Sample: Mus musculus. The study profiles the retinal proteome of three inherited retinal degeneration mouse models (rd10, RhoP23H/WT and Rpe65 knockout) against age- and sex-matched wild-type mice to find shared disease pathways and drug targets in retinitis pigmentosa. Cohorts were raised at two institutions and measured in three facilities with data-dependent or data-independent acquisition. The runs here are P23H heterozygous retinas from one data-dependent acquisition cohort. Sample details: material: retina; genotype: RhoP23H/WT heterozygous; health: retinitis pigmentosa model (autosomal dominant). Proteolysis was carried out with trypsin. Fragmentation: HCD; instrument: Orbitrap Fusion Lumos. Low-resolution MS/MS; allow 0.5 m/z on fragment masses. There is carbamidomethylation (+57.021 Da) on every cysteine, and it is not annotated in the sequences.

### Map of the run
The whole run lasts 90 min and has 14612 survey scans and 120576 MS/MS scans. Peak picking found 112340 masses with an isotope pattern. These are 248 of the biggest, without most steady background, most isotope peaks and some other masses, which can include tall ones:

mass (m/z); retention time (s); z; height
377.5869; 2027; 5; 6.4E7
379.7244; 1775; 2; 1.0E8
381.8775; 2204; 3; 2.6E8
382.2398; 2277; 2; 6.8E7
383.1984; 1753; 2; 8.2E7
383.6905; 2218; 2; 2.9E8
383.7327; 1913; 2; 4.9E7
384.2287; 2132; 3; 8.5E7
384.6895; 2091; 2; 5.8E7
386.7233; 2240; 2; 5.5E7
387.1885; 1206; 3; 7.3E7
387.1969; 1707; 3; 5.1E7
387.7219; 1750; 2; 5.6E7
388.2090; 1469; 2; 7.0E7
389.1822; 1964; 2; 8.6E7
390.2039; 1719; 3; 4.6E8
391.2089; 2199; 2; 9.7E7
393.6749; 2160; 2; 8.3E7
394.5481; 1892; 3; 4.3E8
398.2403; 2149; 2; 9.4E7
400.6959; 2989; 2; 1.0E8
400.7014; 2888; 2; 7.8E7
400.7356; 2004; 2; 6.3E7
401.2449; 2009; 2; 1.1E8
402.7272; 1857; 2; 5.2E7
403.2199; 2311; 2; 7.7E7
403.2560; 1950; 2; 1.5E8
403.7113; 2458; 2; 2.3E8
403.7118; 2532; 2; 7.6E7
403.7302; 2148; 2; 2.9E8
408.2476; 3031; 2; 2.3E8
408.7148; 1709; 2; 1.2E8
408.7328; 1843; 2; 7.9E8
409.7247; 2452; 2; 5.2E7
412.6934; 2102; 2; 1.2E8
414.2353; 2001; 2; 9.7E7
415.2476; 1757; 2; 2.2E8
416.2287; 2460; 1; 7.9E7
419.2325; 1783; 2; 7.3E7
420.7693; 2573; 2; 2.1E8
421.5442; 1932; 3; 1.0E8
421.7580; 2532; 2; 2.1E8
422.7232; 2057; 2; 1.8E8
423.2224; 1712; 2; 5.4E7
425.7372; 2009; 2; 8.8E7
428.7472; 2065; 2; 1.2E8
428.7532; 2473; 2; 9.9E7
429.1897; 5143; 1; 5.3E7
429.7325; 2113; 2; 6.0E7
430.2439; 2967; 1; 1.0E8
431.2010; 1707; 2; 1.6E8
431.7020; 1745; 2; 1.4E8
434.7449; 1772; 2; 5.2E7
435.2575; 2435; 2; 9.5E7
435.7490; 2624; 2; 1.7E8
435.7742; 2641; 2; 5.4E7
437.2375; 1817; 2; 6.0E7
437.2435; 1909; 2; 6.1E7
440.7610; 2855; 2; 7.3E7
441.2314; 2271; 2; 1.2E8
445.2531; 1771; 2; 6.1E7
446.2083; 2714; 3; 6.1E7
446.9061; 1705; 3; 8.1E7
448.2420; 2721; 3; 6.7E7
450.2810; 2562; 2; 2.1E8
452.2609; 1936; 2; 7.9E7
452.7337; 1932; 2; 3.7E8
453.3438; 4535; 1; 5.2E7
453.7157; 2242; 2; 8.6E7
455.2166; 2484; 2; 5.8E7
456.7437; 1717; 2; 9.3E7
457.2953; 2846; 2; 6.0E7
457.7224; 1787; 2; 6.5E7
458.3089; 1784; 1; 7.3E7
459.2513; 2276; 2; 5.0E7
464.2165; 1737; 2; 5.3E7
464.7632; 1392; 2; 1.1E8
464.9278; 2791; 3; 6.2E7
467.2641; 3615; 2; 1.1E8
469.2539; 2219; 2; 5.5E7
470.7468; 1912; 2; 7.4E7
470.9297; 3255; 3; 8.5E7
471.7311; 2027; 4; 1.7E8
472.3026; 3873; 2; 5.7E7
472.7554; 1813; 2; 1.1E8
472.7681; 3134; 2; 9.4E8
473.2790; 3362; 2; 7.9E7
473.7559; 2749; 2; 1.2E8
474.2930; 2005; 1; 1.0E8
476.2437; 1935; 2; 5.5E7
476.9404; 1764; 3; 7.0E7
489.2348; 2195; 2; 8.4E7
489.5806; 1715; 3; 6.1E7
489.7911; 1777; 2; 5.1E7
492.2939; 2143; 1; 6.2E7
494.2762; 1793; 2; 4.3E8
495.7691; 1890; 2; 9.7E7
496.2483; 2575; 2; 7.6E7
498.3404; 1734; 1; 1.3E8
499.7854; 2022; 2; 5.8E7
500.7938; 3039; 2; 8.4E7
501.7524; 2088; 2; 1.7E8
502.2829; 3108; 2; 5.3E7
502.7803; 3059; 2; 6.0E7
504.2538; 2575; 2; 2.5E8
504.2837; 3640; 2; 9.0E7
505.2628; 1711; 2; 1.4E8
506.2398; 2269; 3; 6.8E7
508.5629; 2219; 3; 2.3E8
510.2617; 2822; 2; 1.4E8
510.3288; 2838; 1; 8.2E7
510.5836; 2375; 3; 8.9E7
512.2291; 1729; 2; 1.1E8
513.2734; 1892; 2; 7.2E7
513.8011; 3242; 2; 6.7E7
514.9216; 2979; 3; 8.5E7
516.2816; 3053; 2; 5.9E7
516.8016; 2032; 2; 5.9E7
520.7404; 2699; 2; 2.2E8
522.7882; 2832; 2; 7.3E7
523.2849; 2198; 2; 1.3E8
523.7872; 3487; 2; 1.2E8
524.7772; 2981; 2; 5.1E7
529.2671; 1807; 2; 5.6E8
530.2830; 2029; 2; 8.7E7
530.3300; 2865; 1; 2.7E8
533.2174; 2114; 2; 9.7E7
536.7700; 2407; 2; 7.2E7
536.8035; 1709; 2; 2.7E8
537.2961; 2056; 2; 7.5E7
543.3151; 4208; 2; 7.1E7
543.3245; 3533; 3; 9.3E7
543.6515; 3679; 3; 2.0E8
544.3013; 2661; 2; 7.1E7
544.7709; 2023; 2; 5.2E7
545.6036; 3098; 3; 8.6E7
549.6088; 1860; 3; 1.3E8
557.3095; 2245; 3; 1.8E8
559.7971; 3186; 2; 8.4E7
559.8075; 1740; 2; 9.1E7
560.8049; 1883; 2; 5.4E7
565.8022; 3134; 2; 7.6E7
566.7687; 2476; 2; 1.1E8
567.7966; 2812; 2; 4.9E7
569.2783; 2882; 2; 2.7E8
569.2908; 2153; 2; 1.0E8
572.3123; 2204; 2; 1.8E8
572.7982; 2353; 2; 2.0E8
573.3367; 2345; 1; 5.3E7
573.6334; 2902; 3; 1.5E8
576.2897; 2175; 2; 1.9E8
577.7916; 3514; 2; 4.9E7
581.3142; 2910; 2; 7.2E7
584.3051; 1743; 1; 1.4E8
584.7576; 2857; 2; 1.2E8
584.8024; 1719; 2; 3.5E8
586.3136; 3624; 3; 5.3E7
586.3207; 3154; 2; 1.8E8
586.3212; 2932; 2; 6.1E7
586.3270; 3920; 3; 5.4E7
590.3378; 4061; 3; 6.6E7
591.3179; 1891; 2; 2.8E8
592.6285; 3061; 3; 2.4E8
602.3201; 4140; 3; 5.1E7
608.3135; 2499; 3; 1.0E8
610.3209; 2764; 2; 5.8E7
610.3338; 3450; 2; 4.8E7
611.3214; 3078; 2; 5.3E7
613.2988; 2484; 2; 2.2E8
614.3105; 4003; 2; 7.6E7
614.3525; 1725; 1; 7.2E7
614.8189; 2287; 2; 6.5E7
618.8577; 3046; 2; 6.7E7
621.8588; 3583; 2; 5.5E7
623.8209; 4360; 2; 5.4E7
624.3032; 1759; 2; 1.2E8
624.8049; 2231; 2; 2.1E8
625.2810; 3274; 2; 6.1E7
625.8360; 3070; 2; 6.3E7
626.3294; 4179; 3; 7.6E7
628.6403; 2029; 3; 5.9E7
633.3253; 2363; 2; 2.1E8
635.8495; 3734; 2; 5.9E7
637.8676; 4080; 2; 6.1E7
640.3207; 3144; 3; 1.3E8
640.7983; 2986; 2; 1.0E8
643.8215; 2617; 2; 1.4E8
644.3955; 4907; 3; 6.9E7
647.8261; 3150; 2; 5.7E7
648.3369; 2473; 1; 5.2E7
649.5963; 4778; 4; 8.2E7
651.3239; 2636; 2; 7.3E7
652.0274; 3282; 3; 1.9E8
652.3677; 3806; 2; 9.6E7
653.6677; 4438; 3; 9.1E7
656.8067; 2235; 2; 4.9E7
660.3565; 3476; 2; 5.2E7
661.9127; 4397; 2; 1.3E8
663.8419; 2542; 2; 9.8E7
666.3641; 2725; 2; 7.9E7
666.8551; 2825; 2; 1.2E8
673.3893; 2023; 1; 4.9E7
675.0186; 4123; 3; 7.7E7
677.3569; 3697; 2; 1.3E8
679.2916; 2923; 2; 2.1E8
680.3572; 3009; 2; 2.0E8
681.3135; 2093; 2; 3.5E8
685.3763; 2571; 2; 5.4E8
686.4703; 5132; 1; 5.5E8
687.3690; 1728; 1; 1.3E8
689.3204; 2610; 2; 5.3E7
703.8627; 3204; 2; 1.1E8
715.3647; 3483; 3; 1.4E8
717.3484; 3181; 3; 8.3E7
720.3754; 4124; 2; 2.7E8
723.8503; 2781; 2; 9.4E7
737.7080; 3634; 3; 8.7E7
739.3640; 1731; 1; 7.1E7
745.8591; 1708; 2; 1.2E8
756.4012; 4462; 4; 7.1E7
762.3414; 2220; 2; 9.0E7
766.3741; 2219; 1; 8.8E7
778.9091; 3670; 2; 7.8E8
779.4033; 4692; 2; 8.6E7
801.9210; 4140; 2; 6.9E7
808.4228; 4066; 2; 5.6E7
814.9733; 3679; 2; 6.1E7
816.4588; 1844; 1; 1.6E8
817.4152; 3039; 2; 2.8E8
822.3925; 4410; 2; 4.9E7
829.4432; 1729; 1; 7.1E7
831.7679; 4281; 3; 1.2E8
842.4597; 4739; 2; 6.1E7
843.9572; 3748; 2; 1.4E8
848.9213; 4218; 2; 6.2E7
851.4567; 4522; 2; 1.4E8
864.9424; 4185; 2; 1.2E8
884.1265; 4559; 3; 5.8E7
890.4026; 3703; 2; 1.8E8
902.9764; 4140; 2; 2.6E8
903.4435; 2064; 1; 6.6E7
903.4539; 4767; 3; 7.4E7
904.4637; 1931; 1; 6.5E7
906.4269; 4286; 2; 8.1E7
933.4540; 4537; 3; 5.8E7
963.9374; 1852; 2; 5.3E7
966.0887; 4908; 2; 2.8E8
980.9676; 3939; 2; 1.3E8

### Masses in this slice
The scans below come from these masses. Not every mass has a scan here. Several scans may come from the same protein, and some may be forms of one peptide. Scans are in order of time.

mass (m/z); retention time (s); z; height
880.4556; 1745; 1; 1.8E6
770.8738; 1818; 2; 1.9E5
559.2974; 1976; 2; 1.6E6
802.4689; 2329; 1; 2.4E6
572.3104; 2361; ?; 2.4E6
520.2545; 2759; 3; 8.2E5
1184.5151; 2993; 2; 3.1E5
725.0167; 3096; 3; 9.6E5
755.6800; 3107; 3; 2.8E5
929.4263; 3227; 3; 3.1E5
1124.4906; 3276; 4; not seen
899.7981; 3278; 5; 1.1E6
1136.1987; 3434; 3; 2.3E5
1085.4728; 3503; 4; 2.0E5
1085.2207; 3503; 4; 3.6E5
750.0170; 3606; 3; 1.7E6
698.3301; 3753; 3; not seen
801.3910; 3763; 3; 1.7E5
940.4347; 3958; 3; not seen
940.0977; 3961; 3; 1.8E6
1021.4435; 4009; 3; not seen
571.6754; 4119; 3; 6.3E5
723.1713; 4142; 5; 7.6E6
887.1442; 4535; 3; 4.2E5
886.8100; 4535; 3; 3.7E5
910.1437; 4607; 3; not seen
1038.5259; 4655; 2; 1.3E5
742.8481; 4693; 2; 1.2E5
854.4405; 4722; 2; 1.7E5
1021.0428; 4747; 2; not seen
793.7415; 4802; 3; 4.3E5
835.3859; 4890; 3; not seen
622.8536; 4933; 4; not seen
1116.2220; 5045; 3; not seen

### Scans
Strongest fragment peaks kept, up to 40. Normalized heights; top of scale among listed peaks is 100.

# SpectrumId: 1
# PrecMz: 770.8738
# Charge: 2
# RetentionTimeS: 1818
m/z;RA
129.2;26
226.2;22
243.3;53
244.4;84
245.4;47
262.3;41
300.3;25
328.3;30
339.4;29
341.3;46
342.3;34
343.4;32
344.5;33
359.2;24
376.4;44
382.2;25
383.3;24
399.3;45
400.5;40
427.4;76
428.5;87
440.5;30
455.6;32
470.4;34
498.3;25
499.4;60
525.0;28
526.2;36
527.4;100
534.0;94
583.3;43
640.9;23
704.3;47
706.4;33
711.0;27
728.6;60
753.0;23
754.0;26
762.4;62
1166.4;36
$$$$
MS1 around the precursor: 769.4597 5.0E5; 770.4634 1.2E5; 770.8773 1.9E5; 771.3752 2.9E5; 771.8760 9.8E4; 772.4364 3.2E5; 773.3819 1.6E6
Ions assigned:
262.3 → y2 +QD
376.4 → y3 +N
440.5 → b4
728.6 → b8
534.0 → b11++ +PLQ
359.2 → y3-NH3
525.0 → b11-H2O++
Suggested sequence: KSSHGSGSPLQVNQD, probability 0.99
Protein: LBH domain containing 1 (Lbhd1, A0A087WPA0)

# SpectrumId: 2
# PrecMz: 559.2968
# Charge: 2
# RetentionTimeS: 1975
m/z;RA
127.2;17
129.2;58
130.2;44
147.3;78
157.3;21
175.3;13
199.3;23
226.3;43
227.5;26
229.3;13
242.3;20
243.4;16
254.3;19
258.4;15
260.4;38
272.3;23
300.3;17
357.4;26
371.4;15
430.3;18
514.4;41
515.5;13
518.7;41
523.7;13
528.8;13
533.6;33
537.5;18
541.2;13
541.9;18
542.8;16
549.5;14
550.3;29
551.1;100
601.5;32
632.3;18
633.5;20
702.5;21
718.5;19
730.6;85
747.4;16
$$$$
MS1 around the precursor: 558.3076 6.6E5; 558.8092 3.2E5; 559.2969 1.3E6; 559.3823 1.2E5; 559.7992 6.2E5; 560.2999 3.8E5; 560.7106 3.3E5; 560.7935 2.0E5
Ions assigned:
147.3 → y1 +K
260.4 → y2 +L
272.3 → b2 +RD
514.4 → b4 +EL
601.5 → b5 +S
730.6 → b6 +E
242.3 → y2-H2O
371.4 → y3-NH3
254.3 → b2-H2O
702.5 → a6
129.2 → a1 or y1-H2O
515.5 → b4 13C
Suggested sequence: RDELSEQLK, probability 0.99
Protein: Potassium voltage-gated channel subfamily V member 2 (Kcnv2, Q8CFS6)

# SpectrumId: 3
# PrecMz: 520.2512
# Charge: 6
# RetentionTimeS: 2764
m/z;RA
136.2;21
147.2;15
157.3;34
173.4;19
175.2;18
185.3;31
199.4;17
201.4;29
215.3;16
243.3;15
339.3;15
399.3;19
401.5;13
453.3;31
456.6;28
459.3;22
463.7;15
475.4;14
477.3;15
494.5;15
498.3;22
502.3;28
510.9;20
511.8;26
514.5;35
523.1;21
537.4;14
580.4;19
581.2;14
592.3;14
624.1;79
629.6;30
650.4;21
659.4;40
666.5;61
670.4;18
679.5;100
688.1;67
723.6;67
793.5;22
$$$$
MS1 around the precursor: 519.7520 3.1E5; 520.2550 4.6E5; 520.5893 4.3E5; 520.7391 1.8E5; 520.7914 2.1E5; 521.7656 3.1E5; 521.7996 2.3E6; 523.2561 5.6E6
Ions assigned: none made
Suggested sequence: unassigned

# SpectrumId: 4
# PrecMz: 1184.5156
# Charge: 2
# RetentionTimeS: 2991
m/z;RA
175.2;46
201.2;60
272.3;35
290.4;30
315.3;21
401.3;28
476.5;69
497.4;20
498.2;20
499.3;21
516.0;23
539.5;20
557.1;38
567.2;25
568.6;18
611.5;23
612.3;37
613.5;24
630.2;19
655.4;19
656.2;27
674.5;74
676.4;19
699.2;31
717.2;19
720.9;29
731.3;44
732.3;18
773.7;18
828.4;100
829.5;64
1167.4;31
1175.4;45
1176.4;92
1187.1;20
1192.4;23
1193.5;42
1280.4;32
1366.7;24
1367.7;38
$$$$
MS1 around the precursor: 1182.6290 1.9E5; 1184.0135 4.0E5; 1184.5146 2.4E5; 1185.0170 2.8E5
Ions assigned:
175.2 → y1 +R
290.4 → y2 +D
476.5 → y3 +W
674.5 → y5 +PT
731.3 → y6 +G
828.4 → y7 +P
1192.4 → y11
1366.7 → y13 +SS
201.2 → b2 +AE
272.3 → b3 +A
401.3 → b4 +E
773.7 → b8
497.4 → b5-H2O
611.5 → b6-H2O
612.3 → b6-NH3
699.2 → b7-NH3
1175.4 → parent-H2O++
732.3 → y6 13C
829.5 → y7 13C
Suggested sequence: AEAENNSGVESSGYGSPGPTWDR picked at isotope +1, probability 0.80 or AEAEN[Deamidated]NSGVESSGYGSPGPTWDR, probability 0.05
Protein: a variant or close relative of ATP-dependent RNA helicase A (Dhx9, O70133)

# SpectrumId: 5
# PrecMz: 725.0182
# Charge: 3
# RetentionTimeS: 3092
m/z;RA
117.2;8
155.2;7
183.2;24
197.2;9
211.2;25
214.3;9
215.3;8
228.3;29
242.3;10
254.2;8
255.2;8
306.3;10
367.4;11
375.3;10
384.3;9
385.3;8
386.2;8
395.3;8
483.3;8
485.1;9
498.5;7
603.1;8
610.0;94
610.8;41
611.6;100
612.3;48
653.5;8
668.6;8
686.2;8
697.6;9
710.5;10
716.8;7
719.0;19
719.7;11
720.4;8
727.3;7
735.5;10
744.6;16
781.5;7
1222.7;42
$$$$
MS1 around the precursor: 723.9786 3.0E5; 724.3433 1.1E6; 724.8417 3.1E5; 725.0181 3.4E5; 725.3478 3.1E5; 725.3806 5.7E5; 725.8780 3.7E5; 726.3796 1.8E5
Ions assigned:
611.6 → y5
306.3 → y5++
710.5 → y6 +V
781.5 → y7 +A
744.6 → y13++
242.3 → b2 +QL
653.5 → b11++
735.5 → y13-H2O++
395.3 → b4-NH3
214.3 → a2
384.3 → a4
719.0 → parent-H2O+++
Suggested sequence: QLIGCNPSCFQSAVPHTTR, probability 0.90
Protein: MAGUK p55 subfamily member 4 (Mpp4, Q6P7F1)

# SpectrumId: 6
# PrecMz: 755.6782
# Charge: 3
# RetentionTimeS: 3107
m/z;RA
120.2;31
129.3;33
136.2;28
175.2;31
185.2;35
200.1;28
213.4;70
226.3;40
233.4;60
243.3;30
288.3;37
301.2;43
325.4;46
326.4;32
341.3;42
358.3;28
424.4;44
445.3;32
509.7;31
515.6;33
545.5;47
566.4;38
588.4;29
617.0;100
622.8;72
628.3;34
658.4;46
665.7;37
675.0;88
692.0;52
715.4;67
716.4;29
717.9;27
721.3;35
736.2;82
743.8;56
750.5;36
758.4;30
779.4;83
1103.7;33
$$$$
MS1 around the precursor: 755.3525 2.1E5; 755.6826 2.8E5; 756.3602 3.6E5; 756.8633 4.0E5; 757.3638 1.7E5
Ions assigned:
175.2 → y1 +R
288.3 → y2 +I
545.5 → y4 +EQ
779.4 → y6 +SM[Oxidation]
617.0 → y10++
717.9 → y18+++
622.8 → b11++
743.8 → b13++ +LQ
243.3 → b2-H2O
120.2 → F immonium
Suggested sequence: IFCCHGGLSPDLQSM[Oxidation]EQIR picked at isotope +1, probability 0.45 or IFCCHGGLSPDLQ[Deamidated]SM[Oxidation]EQIR, probability 0.35
Protein: Serine/threonine-protein phosphatase PP1-beta catalytic subunit (Ppp1cb, P62141) (or a close relative), if the peptide is right

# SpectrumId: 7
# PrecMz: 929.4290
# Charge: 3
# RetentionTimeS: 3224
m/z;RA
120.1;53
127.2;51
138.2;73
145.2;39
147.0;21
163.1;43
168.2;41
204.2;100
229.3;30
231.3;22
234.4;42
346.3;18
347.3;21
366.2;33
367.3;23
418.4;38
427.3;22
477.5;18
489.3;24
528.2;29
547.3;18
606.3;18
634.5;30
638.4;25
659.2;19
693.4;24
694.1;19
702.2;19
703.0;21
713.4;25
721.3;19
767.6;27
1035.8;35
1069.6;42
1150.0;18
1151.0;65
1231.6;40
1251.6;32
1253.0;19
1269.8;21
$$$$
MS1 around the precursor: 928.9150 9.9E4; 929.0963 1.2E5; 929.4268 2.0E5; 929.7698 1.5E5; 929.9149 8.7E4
Ions assigned: none made
Suggested sequence: unidentified

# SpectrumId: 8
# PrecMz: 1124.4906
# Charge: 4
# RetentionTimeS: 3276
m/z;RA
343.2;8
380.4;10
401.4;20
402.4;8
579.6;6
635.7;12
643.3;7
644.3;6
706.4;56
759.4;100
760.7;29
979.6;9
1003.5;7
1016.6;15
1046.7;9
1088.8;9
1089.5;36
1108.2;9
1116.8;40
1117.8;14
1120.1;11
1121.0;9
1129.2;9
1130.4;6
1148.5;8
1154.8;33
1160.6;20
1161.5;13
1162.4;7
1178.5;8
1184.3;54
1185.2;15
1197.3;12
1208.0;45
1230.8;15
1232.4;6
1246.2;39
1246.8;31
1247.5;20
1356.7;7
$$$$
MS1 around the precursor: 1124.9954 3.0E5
Ions assigned:
401.4 → y3 +PER
759.4 → y6 +PTC
380.4 → y6++
1016.6 → y9 +AAD
1230.8 → y11 +TL
343.2 → b3 +RAD
635.7 → b5 +YE
706.4 → b6 +A
579.6 → b10++
643.3 → b12++ +AG
1197.3 → b21++
1246.8 → b22++ +V
979.6 → b25+++ +WEE
1003.5 → b26+++ +A
1160.6 → b30+++
1184.3 → b31+++ +A
1246.2 → b33+++ +AD
1356.7 → a13
1120.1 → parent-H2O++++
Suggested sequence: RADYEAPPQEAGVQCSCQHHAVWEEAQETLAADPTCPER picked at isotope +1, probability 0.35 or RADYEAPPQEAGVQCSCQHHAVWEEAQ[Deamidated]ETLAADPTCPER, probability 0.20 or RADYEAPPQEAGVQCSCQ[Deamidated]HHAVWEEAQETLAADPTCPER, probability 0.10 or RADYEAPPQEAGVQ[Deamidated]CSCQHHAVWEEAQETLAADPTCPER, probability 0.10
Protein: LBH domain containing 1 (Lbhd1, A0A087WPA0), if the peptide is right

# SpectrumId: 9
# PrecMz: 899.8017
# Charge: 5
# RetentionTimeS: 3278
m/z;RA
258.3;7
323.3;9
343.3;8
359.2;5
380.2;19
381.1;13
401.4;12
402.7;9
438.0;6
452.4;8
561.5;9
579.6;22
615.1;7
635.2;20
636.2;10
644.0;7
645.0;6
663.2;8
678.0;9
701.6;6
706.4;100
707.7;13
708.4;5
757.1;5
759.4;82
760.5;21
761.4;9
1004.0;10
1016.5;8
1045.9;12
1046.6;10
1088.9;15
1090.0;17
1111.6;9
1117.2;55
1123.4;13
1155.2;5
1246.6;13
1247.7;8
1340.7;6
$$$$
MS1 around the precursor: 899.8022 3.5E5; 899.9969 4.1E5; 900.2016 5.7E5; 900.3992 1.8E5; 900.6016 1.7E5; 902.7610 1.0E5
Ions assigned:
401.4 → y3 +PER
561.5 → y4 +C
759.4 → y6 +PT
380.2 → y6++
438.0 → y7++ +D
1016.5 → y9 +AA
343.3 → b3 +RAD
635.2 → b5 +YE
706.4 → b6 +A
402.7 → b7++ +P
579.6 → b10++ +PQE
615.1 → b11++ +A
757.1 → b14++ +GVQ
1246.6 → b22++
1045.9 → b27+++
1088.9 → b28+++ +E
1111.6 → y10-H2O
636.2 → b5 13C
760.5 → y6 13C
Suggested sequence: RADYEAPPQEAGVQCSCQHHAVWEEAQETLAADPTCPER picked at isotope +1, probability 0.85
Protein: LBH domain containing 1 (Lbhd1, A0A087WPA0)

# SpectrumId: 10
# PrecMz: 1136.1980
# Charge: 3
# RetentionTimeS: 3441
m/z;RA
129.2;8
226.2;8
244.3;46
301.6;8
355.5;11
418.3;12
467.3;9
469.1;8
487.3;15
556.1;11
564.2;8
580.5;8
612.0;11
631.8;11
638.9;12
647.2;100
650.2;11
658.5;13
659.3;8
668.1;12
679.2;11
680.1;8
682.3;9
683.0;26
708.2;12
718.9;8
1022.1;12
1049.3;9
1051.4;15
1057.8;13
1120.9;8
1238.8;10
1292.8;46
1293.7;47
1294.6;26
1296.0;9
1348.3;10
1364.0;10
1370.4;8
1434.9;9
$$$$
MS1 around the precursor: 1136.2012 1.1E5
Ions assigned:
244.3 → y2 +PK
1292.8 → y12
647.2 → y12++
1364.0 → y13 +A
1434.9 → y14 +A
418.3 → b4
668.1 → b6 +SY
564.2 → b10++
1022.1 → b19++
1057.8 → b20++ +A
129.2 → y1-H2O
226.2 → y2-H2O
487.3 → b5-H2O
650.2 → b6-H2O
1293.7 → y12 13C
Suggested sequence: DSNTSYTETKDPSCGQEAAAPSGPQLQVLEPK picked at isotope +1, probability 0.75 or DSNTSYTETKDPSCGQ[Deamidated]EAAAPSGPQLQVLEPK, probability 0.10
Protein: Apoptotic chromatin condensation inducer in the nucleus (Acin1, Q9JIX8)

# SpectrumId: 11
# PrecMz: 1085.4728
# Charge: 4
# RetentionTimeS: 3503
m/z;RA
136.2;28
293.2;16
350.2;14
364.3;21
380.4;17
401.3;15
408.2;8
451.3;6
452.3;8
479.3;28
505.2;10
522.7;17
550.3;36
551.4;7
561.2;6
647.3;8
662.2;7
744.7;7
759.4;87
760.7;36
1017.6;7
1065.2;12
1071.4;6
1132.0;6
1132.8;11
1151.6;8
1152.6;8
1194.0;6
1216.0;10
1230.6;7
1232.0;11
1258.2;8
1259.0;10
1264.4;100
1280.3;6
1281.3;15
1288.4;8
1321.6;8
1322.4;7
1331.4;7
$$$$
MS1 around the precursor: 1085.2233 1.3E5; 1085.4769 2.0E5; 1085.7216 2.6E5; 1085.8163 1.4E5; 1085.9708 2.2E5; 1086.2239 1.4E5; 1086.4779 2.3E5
Ions assigned:
401.3 → y3 +PER
561.2 → y4 +C
662.2 → y5 +T
759.4 → y6 +P
380.4 → y6++
1230.6 → y11
1288.4 → y22++
350.2 → b3 +ADY
479.3 → b4 +E
550.3 → b5 +A
647.3 → b6 +P
1132.0 → b30+++
451.3 → a4
136.2 → Y immonium
551.4 → b5 13C
Suggested sequence: ADYEAPPQEAGVQCSCQHHAVWEEAQETLAADPTCPER picked at isotope +1, probability 0.80
Protein: LBH domain containing 1 (Lbhd1, A0A087WPA0), if the peptide is right

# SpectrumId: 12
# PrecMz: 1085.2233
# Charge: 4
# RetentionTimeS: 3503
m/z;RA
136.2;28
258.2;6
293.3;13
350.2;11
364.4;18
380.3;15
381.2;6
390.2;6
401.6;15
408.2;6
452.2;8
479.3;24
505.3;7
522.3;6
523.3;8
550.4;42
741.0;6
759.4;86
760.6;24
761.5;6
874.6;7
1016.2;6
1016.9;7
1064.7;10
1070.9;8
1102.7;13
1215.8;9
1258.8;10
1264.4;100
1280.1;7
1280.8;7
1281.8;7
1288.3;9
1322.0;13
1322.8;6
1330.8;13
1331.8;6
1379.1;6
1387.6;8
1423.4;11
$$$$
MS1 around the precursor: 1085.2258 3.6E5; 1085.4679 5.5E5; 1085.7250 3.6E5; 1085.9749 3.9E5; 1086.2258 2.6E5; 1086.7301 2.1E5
Ions assigned:
401.6 → y3 +PER
759.4 → y6 +PTC
380.3 → y6++
874.6 → y7 +D
1288.3 → y22++
1423.4 → y37+++
350.2 → b3 +ADY
479.3 → b4 +E
550.4 → b5 +A
1064.7 → y27-H2O+++ or b28-H2O+++
1070.9 → y27+++ or b28+++
136.2 → Y immonium
760.6 → y6 13C
Suggested sequence: ADYEAPPQEAGVQCSCQHHAVWEEAQETLAADPTCPER, probability 0.90
Protein: LBH domain containing 1 (Lbhd1, A0A087WPA0)

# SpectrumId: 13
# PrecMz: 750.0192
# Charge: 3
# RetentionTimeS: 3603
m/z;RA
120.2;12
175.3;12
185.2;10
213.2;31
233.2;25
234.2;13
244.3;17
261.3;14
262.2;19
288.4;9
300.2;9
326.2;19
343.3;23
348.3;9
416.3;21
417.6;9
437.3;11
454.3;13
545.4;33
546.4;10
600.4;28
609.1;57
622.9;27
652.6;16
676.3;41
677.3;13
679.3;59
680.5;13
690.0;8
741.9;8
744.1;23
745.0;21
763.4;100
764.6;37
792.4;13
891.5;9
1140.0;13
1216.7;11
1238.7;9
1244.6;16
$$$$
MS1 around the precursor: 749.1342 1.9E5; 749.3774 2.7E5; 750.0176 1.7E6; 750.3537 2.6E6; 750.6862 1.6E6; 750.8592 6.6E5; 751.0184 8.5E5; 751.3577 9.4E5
Ions assigned:
175.3 → y1 +R
288.4 → y2 +I
416.3 → y3 +Q
545.4 → y4 +E
676.3 → y5 +M
763.4 → y6 +S
891.5 → y7 +Q
1216.7 → y10 +PDL
609.1 → y10++
652.6 → y11++ +S
261.3 → b2 +IF
1244.6 → b11
622.9 → b11++
679.3 → b12++ +L
233.2 → a2
120.2 → F immonium
546.4 → y4 13C
677.3 → y5 13C
764.6 → y6 13C
Suggested sequence: IFCCHGGLSPDLQSMEQIR, probability 0.99
Protein: Serine/threonine-protein phosphatase PP1-beta catalytic subunit (Ppp1cb, P62141) (or a close relative)

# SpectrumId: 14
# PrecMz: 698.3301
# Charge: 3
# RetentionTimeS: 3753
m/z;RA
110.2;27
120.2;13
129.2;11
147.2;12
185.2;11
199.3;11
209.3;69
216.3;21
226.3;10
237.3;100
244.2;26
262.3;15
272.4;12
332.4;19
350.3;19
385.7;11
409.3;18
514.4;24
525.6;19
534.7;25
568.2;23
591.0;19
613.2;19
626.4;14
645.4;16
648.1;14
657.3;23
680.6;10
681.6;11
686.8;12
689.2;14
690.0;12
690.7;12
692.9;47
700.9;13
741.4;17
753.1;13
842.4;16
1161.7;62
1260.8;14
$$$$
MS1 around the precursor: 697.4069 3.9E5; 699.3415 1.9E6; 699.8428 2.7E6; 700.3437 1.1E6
Ions assigned: none made
Suggested sequence: unassigned

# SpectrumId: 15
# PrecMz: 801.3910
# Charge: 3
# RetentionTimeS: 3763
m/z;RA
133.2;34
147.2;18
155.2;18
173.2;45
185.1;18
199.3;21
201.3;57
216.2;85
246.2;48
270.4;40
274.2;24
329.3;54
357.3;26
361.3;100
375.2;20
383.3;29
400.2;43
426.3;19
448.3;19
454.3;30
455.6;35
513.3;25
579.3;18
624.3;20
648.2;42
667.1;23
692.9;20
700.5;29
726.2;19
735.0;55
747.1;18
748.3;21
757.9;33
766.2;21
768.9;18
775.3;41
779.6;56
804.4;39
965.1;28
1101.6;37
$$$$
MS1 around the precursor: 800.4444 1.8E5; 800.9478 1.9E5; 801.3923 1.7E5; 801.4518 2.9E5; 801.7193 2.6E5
Ions assigned:
147.2 → y1 +K
448.3 → y4 +STL
579.3 → y5 +M
700.5 → y13++
757.9 → y14++ +D
965.1 → y18++
1101.6 → y20++ +CL
735.0 → y20+++
201.3 → b2 +AE
775.3 → b7
173.2 → a2
361.3 → y3 or b3
Suggested sequence: AECLTSLLDGHNDTPAQMSTLK, probability 0.90
Protein: Potassium voltage-gated channel subfamily V member 2 (Kcnv2, Q8CFS6)

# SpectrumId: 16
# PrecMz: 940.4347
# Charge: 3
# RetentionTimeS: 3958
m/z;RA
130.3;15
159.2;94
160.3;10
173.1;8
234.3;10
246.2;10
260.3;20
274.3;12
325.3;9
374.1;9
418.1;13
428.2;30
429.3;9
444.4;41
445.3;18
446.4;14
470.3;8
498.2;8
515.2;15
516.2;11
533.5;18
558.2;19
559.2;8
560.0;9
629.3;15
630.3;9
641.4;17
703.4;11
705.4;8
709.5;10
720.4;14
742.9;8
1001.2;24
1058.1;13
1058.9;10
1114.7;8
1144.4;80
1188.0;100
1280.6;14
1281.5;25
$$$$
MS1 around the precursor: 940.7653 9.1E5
Ions assigned:
234.3 → y2 +SK
444.4 → y4 +PL
558.2 → y5 +N
629.3 → y6 +A
641.4 → y12++
1001.2 → y18++
1058.1 → y19++ +N
1144.4 → y21++ +GD
1188.0 → y22++ +S
1280.6 → y23++ +W
173.1 → b2 +DG
260.3 → b3 +S
533.5 → b5 +WS
705.4 → b7 +GD
560.0 → b11++
130.3 → y1-NH3
428.2 → b4-H2O
515.2 → b5-H2O
159.2 → W immonium
429.3 → b4-H2O 13C
559.2 → y5 13C
Suggested sequence: DGSWSGDNPDSPWHPESPQ[Deamidated]LANPLSK, probability 0.65 or DGSWSGDNPDSPWHPESPQLAN[Deamidated]PLSK, probability 0.10
Protein: LBH domain containing 1 (Lbhd1, A0A087WPA0), if the peptide is right

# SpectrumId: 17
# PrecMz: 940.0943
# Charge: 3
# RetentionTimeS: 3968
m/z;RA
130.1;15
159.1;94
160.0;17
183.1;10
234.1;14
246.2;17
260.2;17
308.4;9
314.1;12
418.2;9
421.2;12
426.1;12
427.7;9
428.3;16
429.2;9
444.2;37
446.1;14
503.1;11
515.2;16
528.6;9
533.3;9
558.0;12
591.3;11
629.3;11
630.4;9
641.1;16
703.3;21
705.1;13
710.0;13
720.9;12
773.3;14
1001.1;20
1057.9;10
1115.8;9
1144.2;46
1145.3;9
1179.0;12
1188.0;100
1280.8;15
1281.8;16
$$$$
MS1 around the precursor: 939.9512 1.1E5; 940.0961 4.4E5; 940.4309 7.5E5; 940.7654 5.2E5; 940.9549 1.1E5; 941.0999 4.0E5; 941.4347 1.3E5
Ions assigned:
234.1 → y2 +SK
444.2 → y4 +PL
629.3 → y6 +AN
1280.8 → y12
641.1 → y12++
1057.9 → y19++
260.2 → b3 +DGS
446.1 → b4 +W
533.3 → b5 +S
705.1 → b7 +GD
1188.0 → b22++
130.1 → y1-NH3
426.1 → y4-H2O
515.2 → b5-H2O
159.1 → W immonium
Suggested sequence: DGSWSGDNPDSPWHPESPQLANPLSK, probability 0.90
Protein: LBH domain containing 1 (Lbhd1, A0A087WPA0)

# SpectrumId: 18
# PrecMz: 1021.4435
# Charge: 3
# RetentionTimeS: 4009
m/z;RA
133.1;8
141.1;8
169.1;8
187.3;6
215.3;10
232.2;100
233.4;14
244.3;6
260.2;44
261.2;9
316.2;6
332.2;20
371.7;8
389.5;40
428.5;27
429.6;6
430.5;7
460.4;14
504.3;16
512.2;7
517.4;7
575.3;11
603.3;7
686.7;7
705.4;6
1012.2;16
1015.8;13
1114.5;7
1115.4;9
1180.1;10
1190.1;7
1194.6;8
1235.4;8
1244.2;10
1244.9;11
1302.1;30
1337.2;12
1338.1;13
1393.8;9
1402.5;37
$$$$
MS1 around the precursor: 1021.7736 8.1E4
Ions assigned:
332.2 → y3 +GQK
504.3 → y5 +GD
603.3 → y6 +V
1393.8 → y13
1115.4 → y20++
1244.2 → y22++ +EE
1337.2 → y24++ +AD
260.2 → b2 +CV
389.5 → b3 +E
460.4 → b4 +A
575.3 → b5 +D
430.5 → y4-NH3
1235.4 → y22-H2O++
133.1 → a1
232.2 → a2
Suggested sequence: CVEADEETFESEELAEAKDEFVGDGQK picked at isotope +1, probability 0.90
Protein: MAGUK p55 subfamily member 4 (Mpp4, Q6P7F1)

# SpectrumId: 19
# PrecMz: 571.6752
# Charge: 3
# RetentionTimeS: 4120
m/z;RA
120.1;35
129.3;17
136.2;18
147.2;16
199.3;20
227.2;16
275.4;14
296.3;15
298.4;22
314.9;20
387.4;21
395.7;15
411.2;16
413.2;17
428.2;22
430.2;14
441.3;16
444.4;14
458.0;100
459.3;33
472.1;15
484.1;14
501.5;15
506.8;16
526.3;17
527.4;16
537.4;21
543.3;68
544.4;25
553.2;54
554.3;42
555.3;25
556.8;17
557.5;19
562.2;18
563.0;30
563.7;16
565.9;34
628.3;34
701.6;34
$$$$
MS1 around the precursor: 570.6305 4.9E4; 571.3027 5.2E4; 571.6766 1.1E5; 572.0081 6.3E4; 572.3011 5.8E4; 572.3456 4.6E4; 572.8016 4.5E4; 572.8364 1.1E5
Ions assigned: none made
Suggested sequence: no confident match

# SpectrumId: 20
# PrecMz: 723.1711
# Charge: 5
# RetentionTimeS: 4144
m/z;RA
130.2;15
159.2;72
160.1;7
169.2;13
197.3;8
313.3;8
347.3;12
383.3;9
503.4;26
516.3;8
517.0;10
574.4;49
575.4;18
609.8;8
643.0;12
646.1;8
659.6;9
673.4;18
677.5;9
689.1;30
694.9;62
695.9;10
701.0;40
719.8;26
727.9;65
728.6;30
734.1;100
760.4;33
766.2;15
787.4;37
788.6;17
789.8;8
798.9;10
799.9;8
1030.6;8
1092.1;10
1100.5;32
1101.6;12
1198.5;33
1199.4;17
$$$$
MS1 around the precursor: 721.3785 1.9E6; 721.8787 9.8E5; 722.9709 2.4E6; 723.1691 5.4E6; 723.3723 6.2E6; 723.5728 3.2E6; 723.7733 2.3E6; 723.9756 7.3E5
Ions assigned:
347.3 → y3 +SLK
503.4 → y5 +GV
574.4 → y6 +A
673.4 → y7 +V
787.4 → y8 +N
1030.6 → y11 +SGV
727.9 → y22+++
798.9 → y24+++ +VL
517.0 → b10++
609.8 → b11++ +W
659.6 → b12++ +V
643.0 → b18+++
701.0 → b20+++ +SS
1100.5 → b21++ +V
734.1 → b21+++
766.2 → b22+++ +P
1198.5 → b23++ +V
130.2 → y1-NH3
719.8 → parent-H2O^5
159.2 → W immonium
575.4 → y6 13C
788.6 → y8 13C
Suggested sequence: LGVHALSCHGWVLGEHGDSSVPVWSGVNVAGVSLK picked at isotope +1, probability 0.55
Protein: L-lactate dehydrogenase A chain (Ldha, P06151), if the peptide is right

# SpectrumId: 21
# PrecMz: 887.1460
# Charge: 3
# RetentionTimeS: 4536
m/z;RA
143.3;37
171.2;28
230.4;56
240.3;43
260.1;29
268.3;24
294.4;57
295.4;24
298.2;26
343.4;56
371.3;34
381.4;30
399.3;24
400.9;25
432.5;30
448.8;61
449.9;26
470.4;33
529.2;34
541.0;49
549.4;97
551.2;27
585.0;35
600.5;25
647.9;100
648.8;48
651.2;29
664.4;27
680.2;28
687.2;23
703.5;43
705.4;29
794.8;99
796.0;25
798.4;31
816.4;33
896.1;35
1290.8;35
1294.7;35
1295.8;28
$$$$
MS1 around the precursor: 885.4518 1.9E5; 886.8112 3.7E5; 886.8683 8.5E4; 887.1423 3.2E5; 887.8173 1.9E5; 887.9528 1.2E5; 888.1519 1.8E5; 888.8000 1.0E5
Ions assigned:
260.1 → y2 +LK
470.4 → y4 +PI
448.8 → y8++
1294.7 → y12
647.9 → y12++
794.8 → y15++ +PPV
343.4 → b3 +TQL
529.2 → b4 +W
600.5 → b5 +A
687.2 → b6 +S
816.4 → b7 +E
798.4 → b7-H2O
1295.8 → y12 13C
Suggested sequence: TQLWASEPGTPPVPTSLPSQNPILK picked at isotope +1, probability 0.90
Protein: Serrate RNA effector molecule homolog (Srrt, Q99MR6)

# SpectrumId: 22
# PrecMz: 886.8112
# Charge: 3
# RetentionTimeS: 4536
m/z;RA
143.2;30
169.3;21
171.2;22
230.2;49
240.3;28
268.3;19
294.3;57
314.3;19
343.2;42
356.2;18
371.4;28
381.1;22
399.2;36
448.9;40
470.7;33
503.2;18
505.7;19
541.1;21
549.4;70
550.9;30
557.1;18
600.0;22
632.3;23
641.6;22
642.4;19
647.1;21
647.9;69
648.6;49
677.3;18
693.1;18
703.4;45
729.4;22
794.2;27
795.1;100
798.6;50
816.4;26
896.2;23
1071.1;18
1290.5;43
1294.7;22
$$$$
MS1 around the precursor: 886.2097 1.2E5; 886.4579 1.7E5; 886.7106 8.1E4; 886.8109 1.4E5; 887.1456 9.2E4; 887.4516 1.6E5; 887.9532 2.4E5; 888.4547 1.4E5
Ions assigned:
470.7 → y4
448.9 → y8++
505.7 → y9++ +L
1294.7 → y12 +PTS
647.9 → y12++
230.2 → b2 +TQ
343.2 → b3 +L
816.4 → b7
Suggested sequence: TQLWASEPGTPPVPTSLPSQNPILK, probability 0.90
Protein: Serrate RNA effector molecule homolog (Srrt, Q99MR6)

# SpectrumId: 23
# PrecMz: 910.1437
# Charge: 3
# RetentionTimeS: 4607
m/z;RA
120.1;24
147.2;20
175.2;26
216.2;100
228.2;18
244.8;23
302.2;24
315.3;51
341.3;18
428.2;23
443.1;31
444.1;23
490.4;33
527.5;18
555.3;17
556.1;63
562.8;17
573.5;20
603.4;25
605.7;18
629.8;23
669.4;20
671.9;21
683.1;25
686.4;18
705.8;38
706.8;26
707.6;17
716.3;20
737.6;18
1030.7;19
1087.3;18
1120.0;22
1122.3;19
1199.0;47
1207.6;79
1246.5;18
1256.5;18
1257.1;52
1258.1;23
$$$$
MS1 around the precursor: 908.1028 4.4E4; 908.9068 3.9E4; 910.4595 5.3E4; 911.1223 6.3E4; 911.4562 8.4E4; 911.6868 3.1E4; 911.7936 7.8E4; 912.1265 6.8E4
Ions assigned:
175.2 → y1 +R
490.4 → y4 +SVE
603.4 → y5 +L
302.2 → y5++
716.3 → y6 +L
1257.1 → y23++
216.2 → b2 +SQ
315.3 → b3 +V
443.1 → b4 +Q
556.1 → b5 +L
669.4 → b6 +L
1120.0 → b21++
Suggested sequence: SQVQLLALDGHLYAVGGECLLSVER picked at isotope +1, probability 0.40
Protein: Kelch repeat and BTB domain-containing protein 11 (Kbtbd11, Q8BNW9), if the peptide is right

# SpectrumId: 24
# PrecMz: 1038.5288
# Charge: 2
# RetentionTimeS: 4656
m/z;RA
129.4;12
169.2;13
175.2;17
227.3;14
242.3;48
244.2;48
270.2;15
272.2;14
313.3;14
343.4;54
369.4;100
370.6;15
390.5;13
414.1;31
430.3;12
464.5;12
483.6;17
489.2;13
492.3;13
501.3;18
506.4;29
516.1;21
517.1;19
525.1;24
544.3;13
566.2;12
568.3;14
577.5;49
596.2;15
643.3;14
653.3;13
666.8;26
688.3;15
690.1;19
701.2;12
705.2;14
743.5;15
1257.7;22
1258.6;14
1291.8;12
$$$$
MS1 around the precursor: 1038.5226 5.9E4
Ions assigned:
506.4 → y4
577.5 → y5 +A
244.2 → b2 +DQ
343.4 → b3 +V
414.1 → b4 +A
501.3 → b5 +S
701.2 → b7 +LS
489.2 → y4-NH3
743.5 → y7-H2O
227.3 → b2-NH3
596.2 → b6-H2O
Suggested sequence: DQVASLSSGVIQEALANNMK picked at isotope +1, probability 0.90
Protein: Microtubule-actin cross-linking factor 1, isoforms 1/2/3/4 (Macf1, Q9QXZ0)

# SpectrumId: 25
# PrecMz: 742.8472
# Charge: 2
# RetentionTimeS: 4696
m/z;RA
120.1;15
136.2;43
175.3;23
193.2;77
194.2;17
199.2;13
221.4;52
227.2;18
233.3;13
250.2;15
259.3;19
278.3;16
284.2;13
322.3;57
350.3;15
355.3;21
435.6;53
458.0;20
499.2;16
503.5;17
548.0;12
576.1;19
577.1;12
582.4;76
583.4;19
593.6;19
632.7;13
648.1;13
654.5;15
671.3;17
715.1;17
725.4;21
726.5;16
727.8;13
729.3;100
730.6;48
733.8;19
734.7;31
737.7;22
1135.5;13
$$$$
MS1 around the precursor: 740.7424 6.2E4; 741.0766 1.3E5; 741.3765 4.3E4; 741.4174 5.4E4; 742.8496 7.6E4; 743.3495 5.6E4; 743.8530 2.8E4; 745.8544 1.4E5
Ions assigned:
175.3 → y1 +R
435.6 → y3 +IF
582.4 → y4 +F
729.3 → y5 +F
1135.5 → y8 +ENY
221.4 → b2 +GY
350.3 → b3 +E
193.2 → a2
322.3 → y2 or a3
120.1 → F immonium
136.2 → Y immonium
583.4 → y4 13C
Suggested sequence: GYEENYFFIFR, probability 0.99
Protein: RNA polymerase II-associated factor 1 homolog (Paf1, Q8K2T8)

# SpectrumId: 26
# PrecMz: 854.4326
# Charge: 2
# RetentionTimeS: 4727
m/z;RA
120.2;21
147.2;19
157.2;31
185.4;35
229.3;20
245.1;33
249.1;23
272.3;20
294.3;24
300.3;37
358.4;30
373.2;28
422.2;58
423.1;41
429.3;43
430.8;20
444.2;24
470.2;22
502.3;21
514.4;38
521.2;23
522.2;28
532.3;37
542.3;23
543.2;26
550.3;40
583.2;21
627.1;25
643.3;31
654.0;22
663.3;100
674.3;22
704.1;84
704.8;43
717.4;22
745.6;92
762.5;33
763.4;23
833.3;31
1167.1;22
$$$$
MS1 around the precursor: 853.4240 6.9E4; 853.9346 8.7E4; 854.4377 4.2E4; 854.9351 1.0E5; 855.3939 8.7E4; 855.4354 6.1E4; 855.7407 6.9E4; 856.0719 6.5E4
Ions assigned:
147.2 → y1 +K
522.2 → y4 +VFQ[Deamidated]
762.5 → y13++
185.4 → b2 +AL
300.3 → b3 +D
429.3 → b4 +E
542.3 → b5 +L
157.2 → a2
272.3 → a3
514.4 → a5
120.2 → F immonium
Suggested sequence: ALDELMDGDIIVFQ[Deamidated]K, probability 0.65 or ALDELMDGDIIVFQK picked at isotope +1, probability 0.15
Protein: Ubiquitin carboxyl-terminal hydrolase 7 (Usp7, Q6A4J8), if the peptide is right

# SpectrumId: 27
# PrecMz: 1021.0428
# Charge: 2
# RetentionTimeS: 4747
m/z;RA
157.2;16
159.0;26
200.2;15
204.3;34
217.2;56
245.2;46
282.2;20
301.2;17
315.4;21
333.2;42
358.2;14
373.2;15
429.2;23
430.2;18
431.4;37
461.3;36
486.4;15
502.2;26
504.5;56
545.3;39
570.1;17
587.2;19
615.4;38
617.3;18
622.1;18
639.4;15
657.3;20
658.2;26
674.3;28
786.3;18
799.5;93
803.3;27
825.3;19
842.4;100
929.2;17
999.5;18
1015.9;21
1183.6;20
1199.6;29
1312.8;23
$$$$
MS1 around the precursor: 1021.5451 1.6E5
Ions assigned:
204.3 → y2 +GK
333.2 → y3 +E
504.5 → y4 +K[Carbamyl]
617.3 → y5 +I
842.4 → y7 +PQ
1183.6 → y10 +EIV
1312.8 → y11 +E
657.3 → y11++
929.2 → y15++
282.2 → b3 +ALP
429.2 → b4 +F
615.4 → b5 +W
1199.6 → b10
315.4 → y3-H2O
486.4 → y4-H2O
157.2 → a2
159.0 → W immonium
Suggested sequence: ALPFWNEEIVPQIK[Carbamyl]EGK, probability 0.90
Protein: Phosphoglycerate mutase 1 (Pgam1, Q9DBJ1)

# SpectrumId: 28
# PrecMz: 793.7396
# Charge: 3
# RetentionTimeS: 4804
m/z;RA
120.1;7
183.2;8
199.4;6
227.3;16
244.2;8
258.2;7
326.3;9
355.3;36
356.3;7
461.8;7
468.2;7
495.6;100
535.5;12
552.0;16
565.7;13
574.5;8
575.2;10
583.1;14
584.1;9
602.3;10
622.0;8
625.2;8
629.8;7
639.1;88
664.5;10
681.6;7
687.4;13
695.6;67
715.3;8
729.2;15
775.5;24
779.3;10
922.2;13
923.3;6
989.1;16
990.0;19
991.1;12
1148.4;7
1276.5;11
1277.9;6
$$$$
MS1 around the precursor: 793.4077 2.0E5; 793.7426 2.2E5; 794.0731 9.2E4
Ions assigned:
535.5 → y4
664.5 → y5 +E
779.3 → y6 +D
495.6 → y8++ +PL
552.0 → y9++ +L
729.2 → y12++ +PEQ
775.5 → b6
461.8 → b7++ +F
1148.4 → b9 +PE
575.2 → b9++
1276.5 → b10 +Q
639.1 → b10++
695.6 → b11++ +L
258.2 → y2-NH3
565.7 → b9-H2O++
629.8 → b10-H2O++
922.2 → b7 or b15++
120.1 → F immonium
Suggested sequence: INDRFEFPEQLPLDEFLQK picked at isotope +1, probability 0.80 or INDRFEFPEQ[Deamidated]LPLDEFLQK, probability 0.10
Protein: Ubiquitin carboxyl-terminal hydrolase 7 (Usp7, Q6A4J8)

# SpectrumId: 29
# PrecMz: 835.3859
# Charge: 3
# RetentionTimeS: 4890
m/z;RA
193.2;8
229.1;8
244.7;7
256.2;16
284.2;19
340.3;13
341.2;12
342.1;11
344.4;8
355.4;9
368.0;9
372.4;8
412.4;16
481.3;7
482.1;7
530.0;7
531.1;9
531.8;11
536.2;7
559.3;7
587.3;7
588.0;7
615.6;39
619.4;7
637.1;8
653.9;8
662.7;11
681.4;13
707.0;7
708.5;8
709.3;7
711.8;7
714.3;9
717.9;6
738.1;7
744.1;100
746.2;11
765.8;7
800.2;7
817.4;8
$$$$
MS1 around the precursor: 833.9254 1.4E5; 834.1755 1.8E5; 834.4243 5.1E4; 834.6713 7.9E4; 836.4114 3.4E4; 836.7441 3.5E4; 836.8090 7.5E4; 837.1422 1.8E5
Ions assigned: none made
Suggested sequence: not identified

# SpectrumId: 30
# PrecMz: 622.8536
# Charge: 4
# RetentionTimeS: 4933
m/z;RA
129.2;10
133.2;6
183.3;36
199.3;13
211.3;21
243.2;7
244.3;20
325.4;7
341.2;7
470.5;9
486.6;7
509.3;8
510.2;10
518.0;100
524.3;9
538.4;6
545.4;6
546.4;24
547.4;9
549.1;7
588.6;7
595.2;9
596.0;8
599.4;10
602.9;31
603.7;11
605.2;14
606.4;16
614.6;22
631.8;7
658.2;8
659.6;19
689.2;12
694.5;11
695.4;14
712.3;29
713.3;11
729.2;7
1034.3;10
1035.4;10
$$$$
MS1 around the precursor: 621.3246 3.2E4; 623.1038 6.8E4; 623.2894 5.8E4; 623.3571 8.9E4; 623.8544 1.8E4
Ions assigned:
244.3 → y2 +PK
470.5 → y4 +LL
599.4 → y5 +E
341.2 → b3 +KLV
546.4 → b10++
602.9 → b11++ +I
659.6 → b12++ +L
129.2 → y1-H2O
694.5 → y6-H2O
Suggested sequence: KLVPDTTHAQILACEVLELLPK, probability 0.90
Protein: MAGUK p55 subfamily member 4 (Mpp4, Q6P7F1)

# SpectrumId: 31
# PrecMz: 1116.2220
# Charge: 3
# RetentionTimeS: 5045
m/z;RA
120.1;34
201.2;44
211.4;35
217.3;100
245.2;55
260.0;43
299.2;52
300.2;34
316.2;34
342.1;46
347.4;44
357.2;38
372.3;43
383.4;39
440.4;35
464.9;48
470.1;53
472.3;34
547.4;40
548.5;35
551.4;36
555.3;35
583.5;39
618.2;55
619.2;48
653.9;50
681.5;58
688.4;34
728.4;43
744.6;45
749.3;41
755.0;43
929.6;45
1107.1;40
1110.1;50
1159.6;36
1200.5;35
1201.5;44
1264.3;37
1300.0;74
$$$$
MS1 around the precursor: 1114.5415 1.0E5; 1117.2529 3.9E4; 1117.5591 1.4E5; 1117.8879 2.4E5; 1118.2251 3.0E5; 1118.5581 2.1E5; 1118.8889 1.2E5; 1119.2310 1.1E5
Ions assigned:
260.0 → y2 +LK
347.4 → y3 +S
547.4 → y5 +LS
929.6 → y9
245.2 → b2 +MI
618.2 → b5 +EED
217.3 → a2
1200.5 → y12 or b22-H2O++
Suggested sequence: MIEEDTEEEEDKASVLGQLASLPGLDLSSLK, probability 0.90
Protein: Complexin-3 (Cplx3, Q8R1B5)

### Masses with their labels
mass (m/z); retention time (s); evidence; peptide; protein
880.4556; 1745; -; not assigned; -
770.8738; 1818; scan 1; KSSHGSGSPLQVNQD; Lbhd1
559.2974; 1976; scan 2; RDELSEQLK; Kcnv2
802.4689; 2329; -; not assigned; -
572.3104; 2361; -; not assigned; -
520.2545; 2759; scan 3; not assigned; -
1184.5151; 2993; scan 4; AEAENNSGVESSGYGSPGPTWDR picked at isotope +1 (uncertain); a variant or close relative of Dhx9
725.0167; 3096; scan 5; QLIGCNPSCFQSAVPHTTR; Mpp4
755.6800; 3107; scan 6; IFCCHGGLSPDLQSM[Oxidation]EQIR picked at isotope +1 (only a guess); Ppp1cb (or a close relative), if the peptide is right
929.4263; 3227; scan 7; not assigned; -
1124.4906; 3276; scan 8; RADYEAPPQEAGVQCSCQHHAVWEEAQETLAADPTCPER picked at isotope +1 (only a guess); Lbhd1, if the peptide is right
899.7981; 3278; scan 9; RADYEAPPQEAGVQCSCQHHAVWEEAQETLAADPTCPER picked at isotope +1; Lbhd1
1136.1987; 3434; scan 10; DSNTSYTETKDPSCGQEAAAPSGPQLQVLEPK picked at isotope +1 (uncertain); Acin1
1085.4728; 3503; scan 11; ADYEAPPQEAGVQCSCQHHAVWEEAQETLAADPTCPER picked at isotope +1 (uncertain); Lbhd1, if the peptide is right
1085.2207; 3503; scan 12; ADYEAPPQEAGVQCSCQHHAVWEEAQETLAADPTCPER; Lbhd1
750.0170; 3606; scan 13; IFCCHGGLSPDLQSMEQIR; Ppp1cb (or a close relative)
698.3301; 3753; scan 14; not assigned; -
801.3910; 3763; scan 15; AECLTSLLDGHNDTPAQMSTLK; Kcnv2
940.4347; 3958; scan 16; DGSWSGDNPDSPWHPESPQ[Deamidated]LANPLSK (uncertain); Lbhd1, if the peptide is right
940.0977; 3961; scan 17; DGSWSGDNPDSPWHPESPQLANPLSK; Lbhd1
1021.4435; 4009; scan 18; CVEADEETFESEELAEAKDEFVGDGQK picked at isotope +1; Mpp4
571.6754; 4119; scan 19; not assigned; -
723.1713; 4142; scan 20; LGVHALSCHGWVLGEHGDSSVPVWSGVNVAGVSLK picked at isotope +1 (uncertain); Ldha, if the peptide is right
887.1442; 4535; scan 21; TQLWASEPGTPPVPTSLPSQNPILK picked at isotope +1; Srrt
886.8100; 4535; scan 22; TQLWASEPGTPPVPTSLPSQNPILK; Srrt
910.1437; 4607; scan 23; SQVQLLALDGHLYAVGGECLLSVER picked at isotope +1 (only a guess); Kbtbd11, if the peptide is right
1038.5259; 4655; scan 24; DQVASLSSGVIQEALANNMK picked at isotope +1; Macf1
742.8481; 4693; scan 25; GYEENYFFIFR; Paf1
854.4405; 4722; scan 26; ALDELMDGDIIVFQ[Deamidated]K (uncertain); Usp7, if the peptide is right
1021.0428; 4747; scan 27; ALPFWNEEIVPQIK[Carbamyl]EGK; Pgam1
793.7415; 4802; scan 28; INDRFEFPEQLPLDEFLQK picked at isotope +1 (uncertain); Usp7
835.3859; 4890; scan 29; not assigned; -
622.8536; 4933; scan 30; KLVPDTTHAQILACEVLELLPK; Mpp4
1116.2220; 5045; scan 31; MIEEDTEEEEDKASVLGQLASLPGLDLSSLK; Cplx3

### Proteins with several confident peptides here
- Scans 1, 9, 12 and 17: 4 peptides of LBH domain containing 1 (Lbhd1, A0A087WPA0). These scans cover residues 10-35 and 206-259 of its 259 residues. Scans 8, 11 and 16 may belong here too.
- Scans 2 and 15: 2 peptides of Potassium voltage-gated channel subfamily V member 2 (Kcnv2, Q8CFS6). These scans cover residues 87-108 and 215-223 of its 562 residues.
- Scans 5, 18 and 30: 3 peptides of MAGUK p55 subfamily member 4 (Mpp4, Q6P7F1). These scans cover residues 78-99, 346-372 and 445-463 of its 635 residues.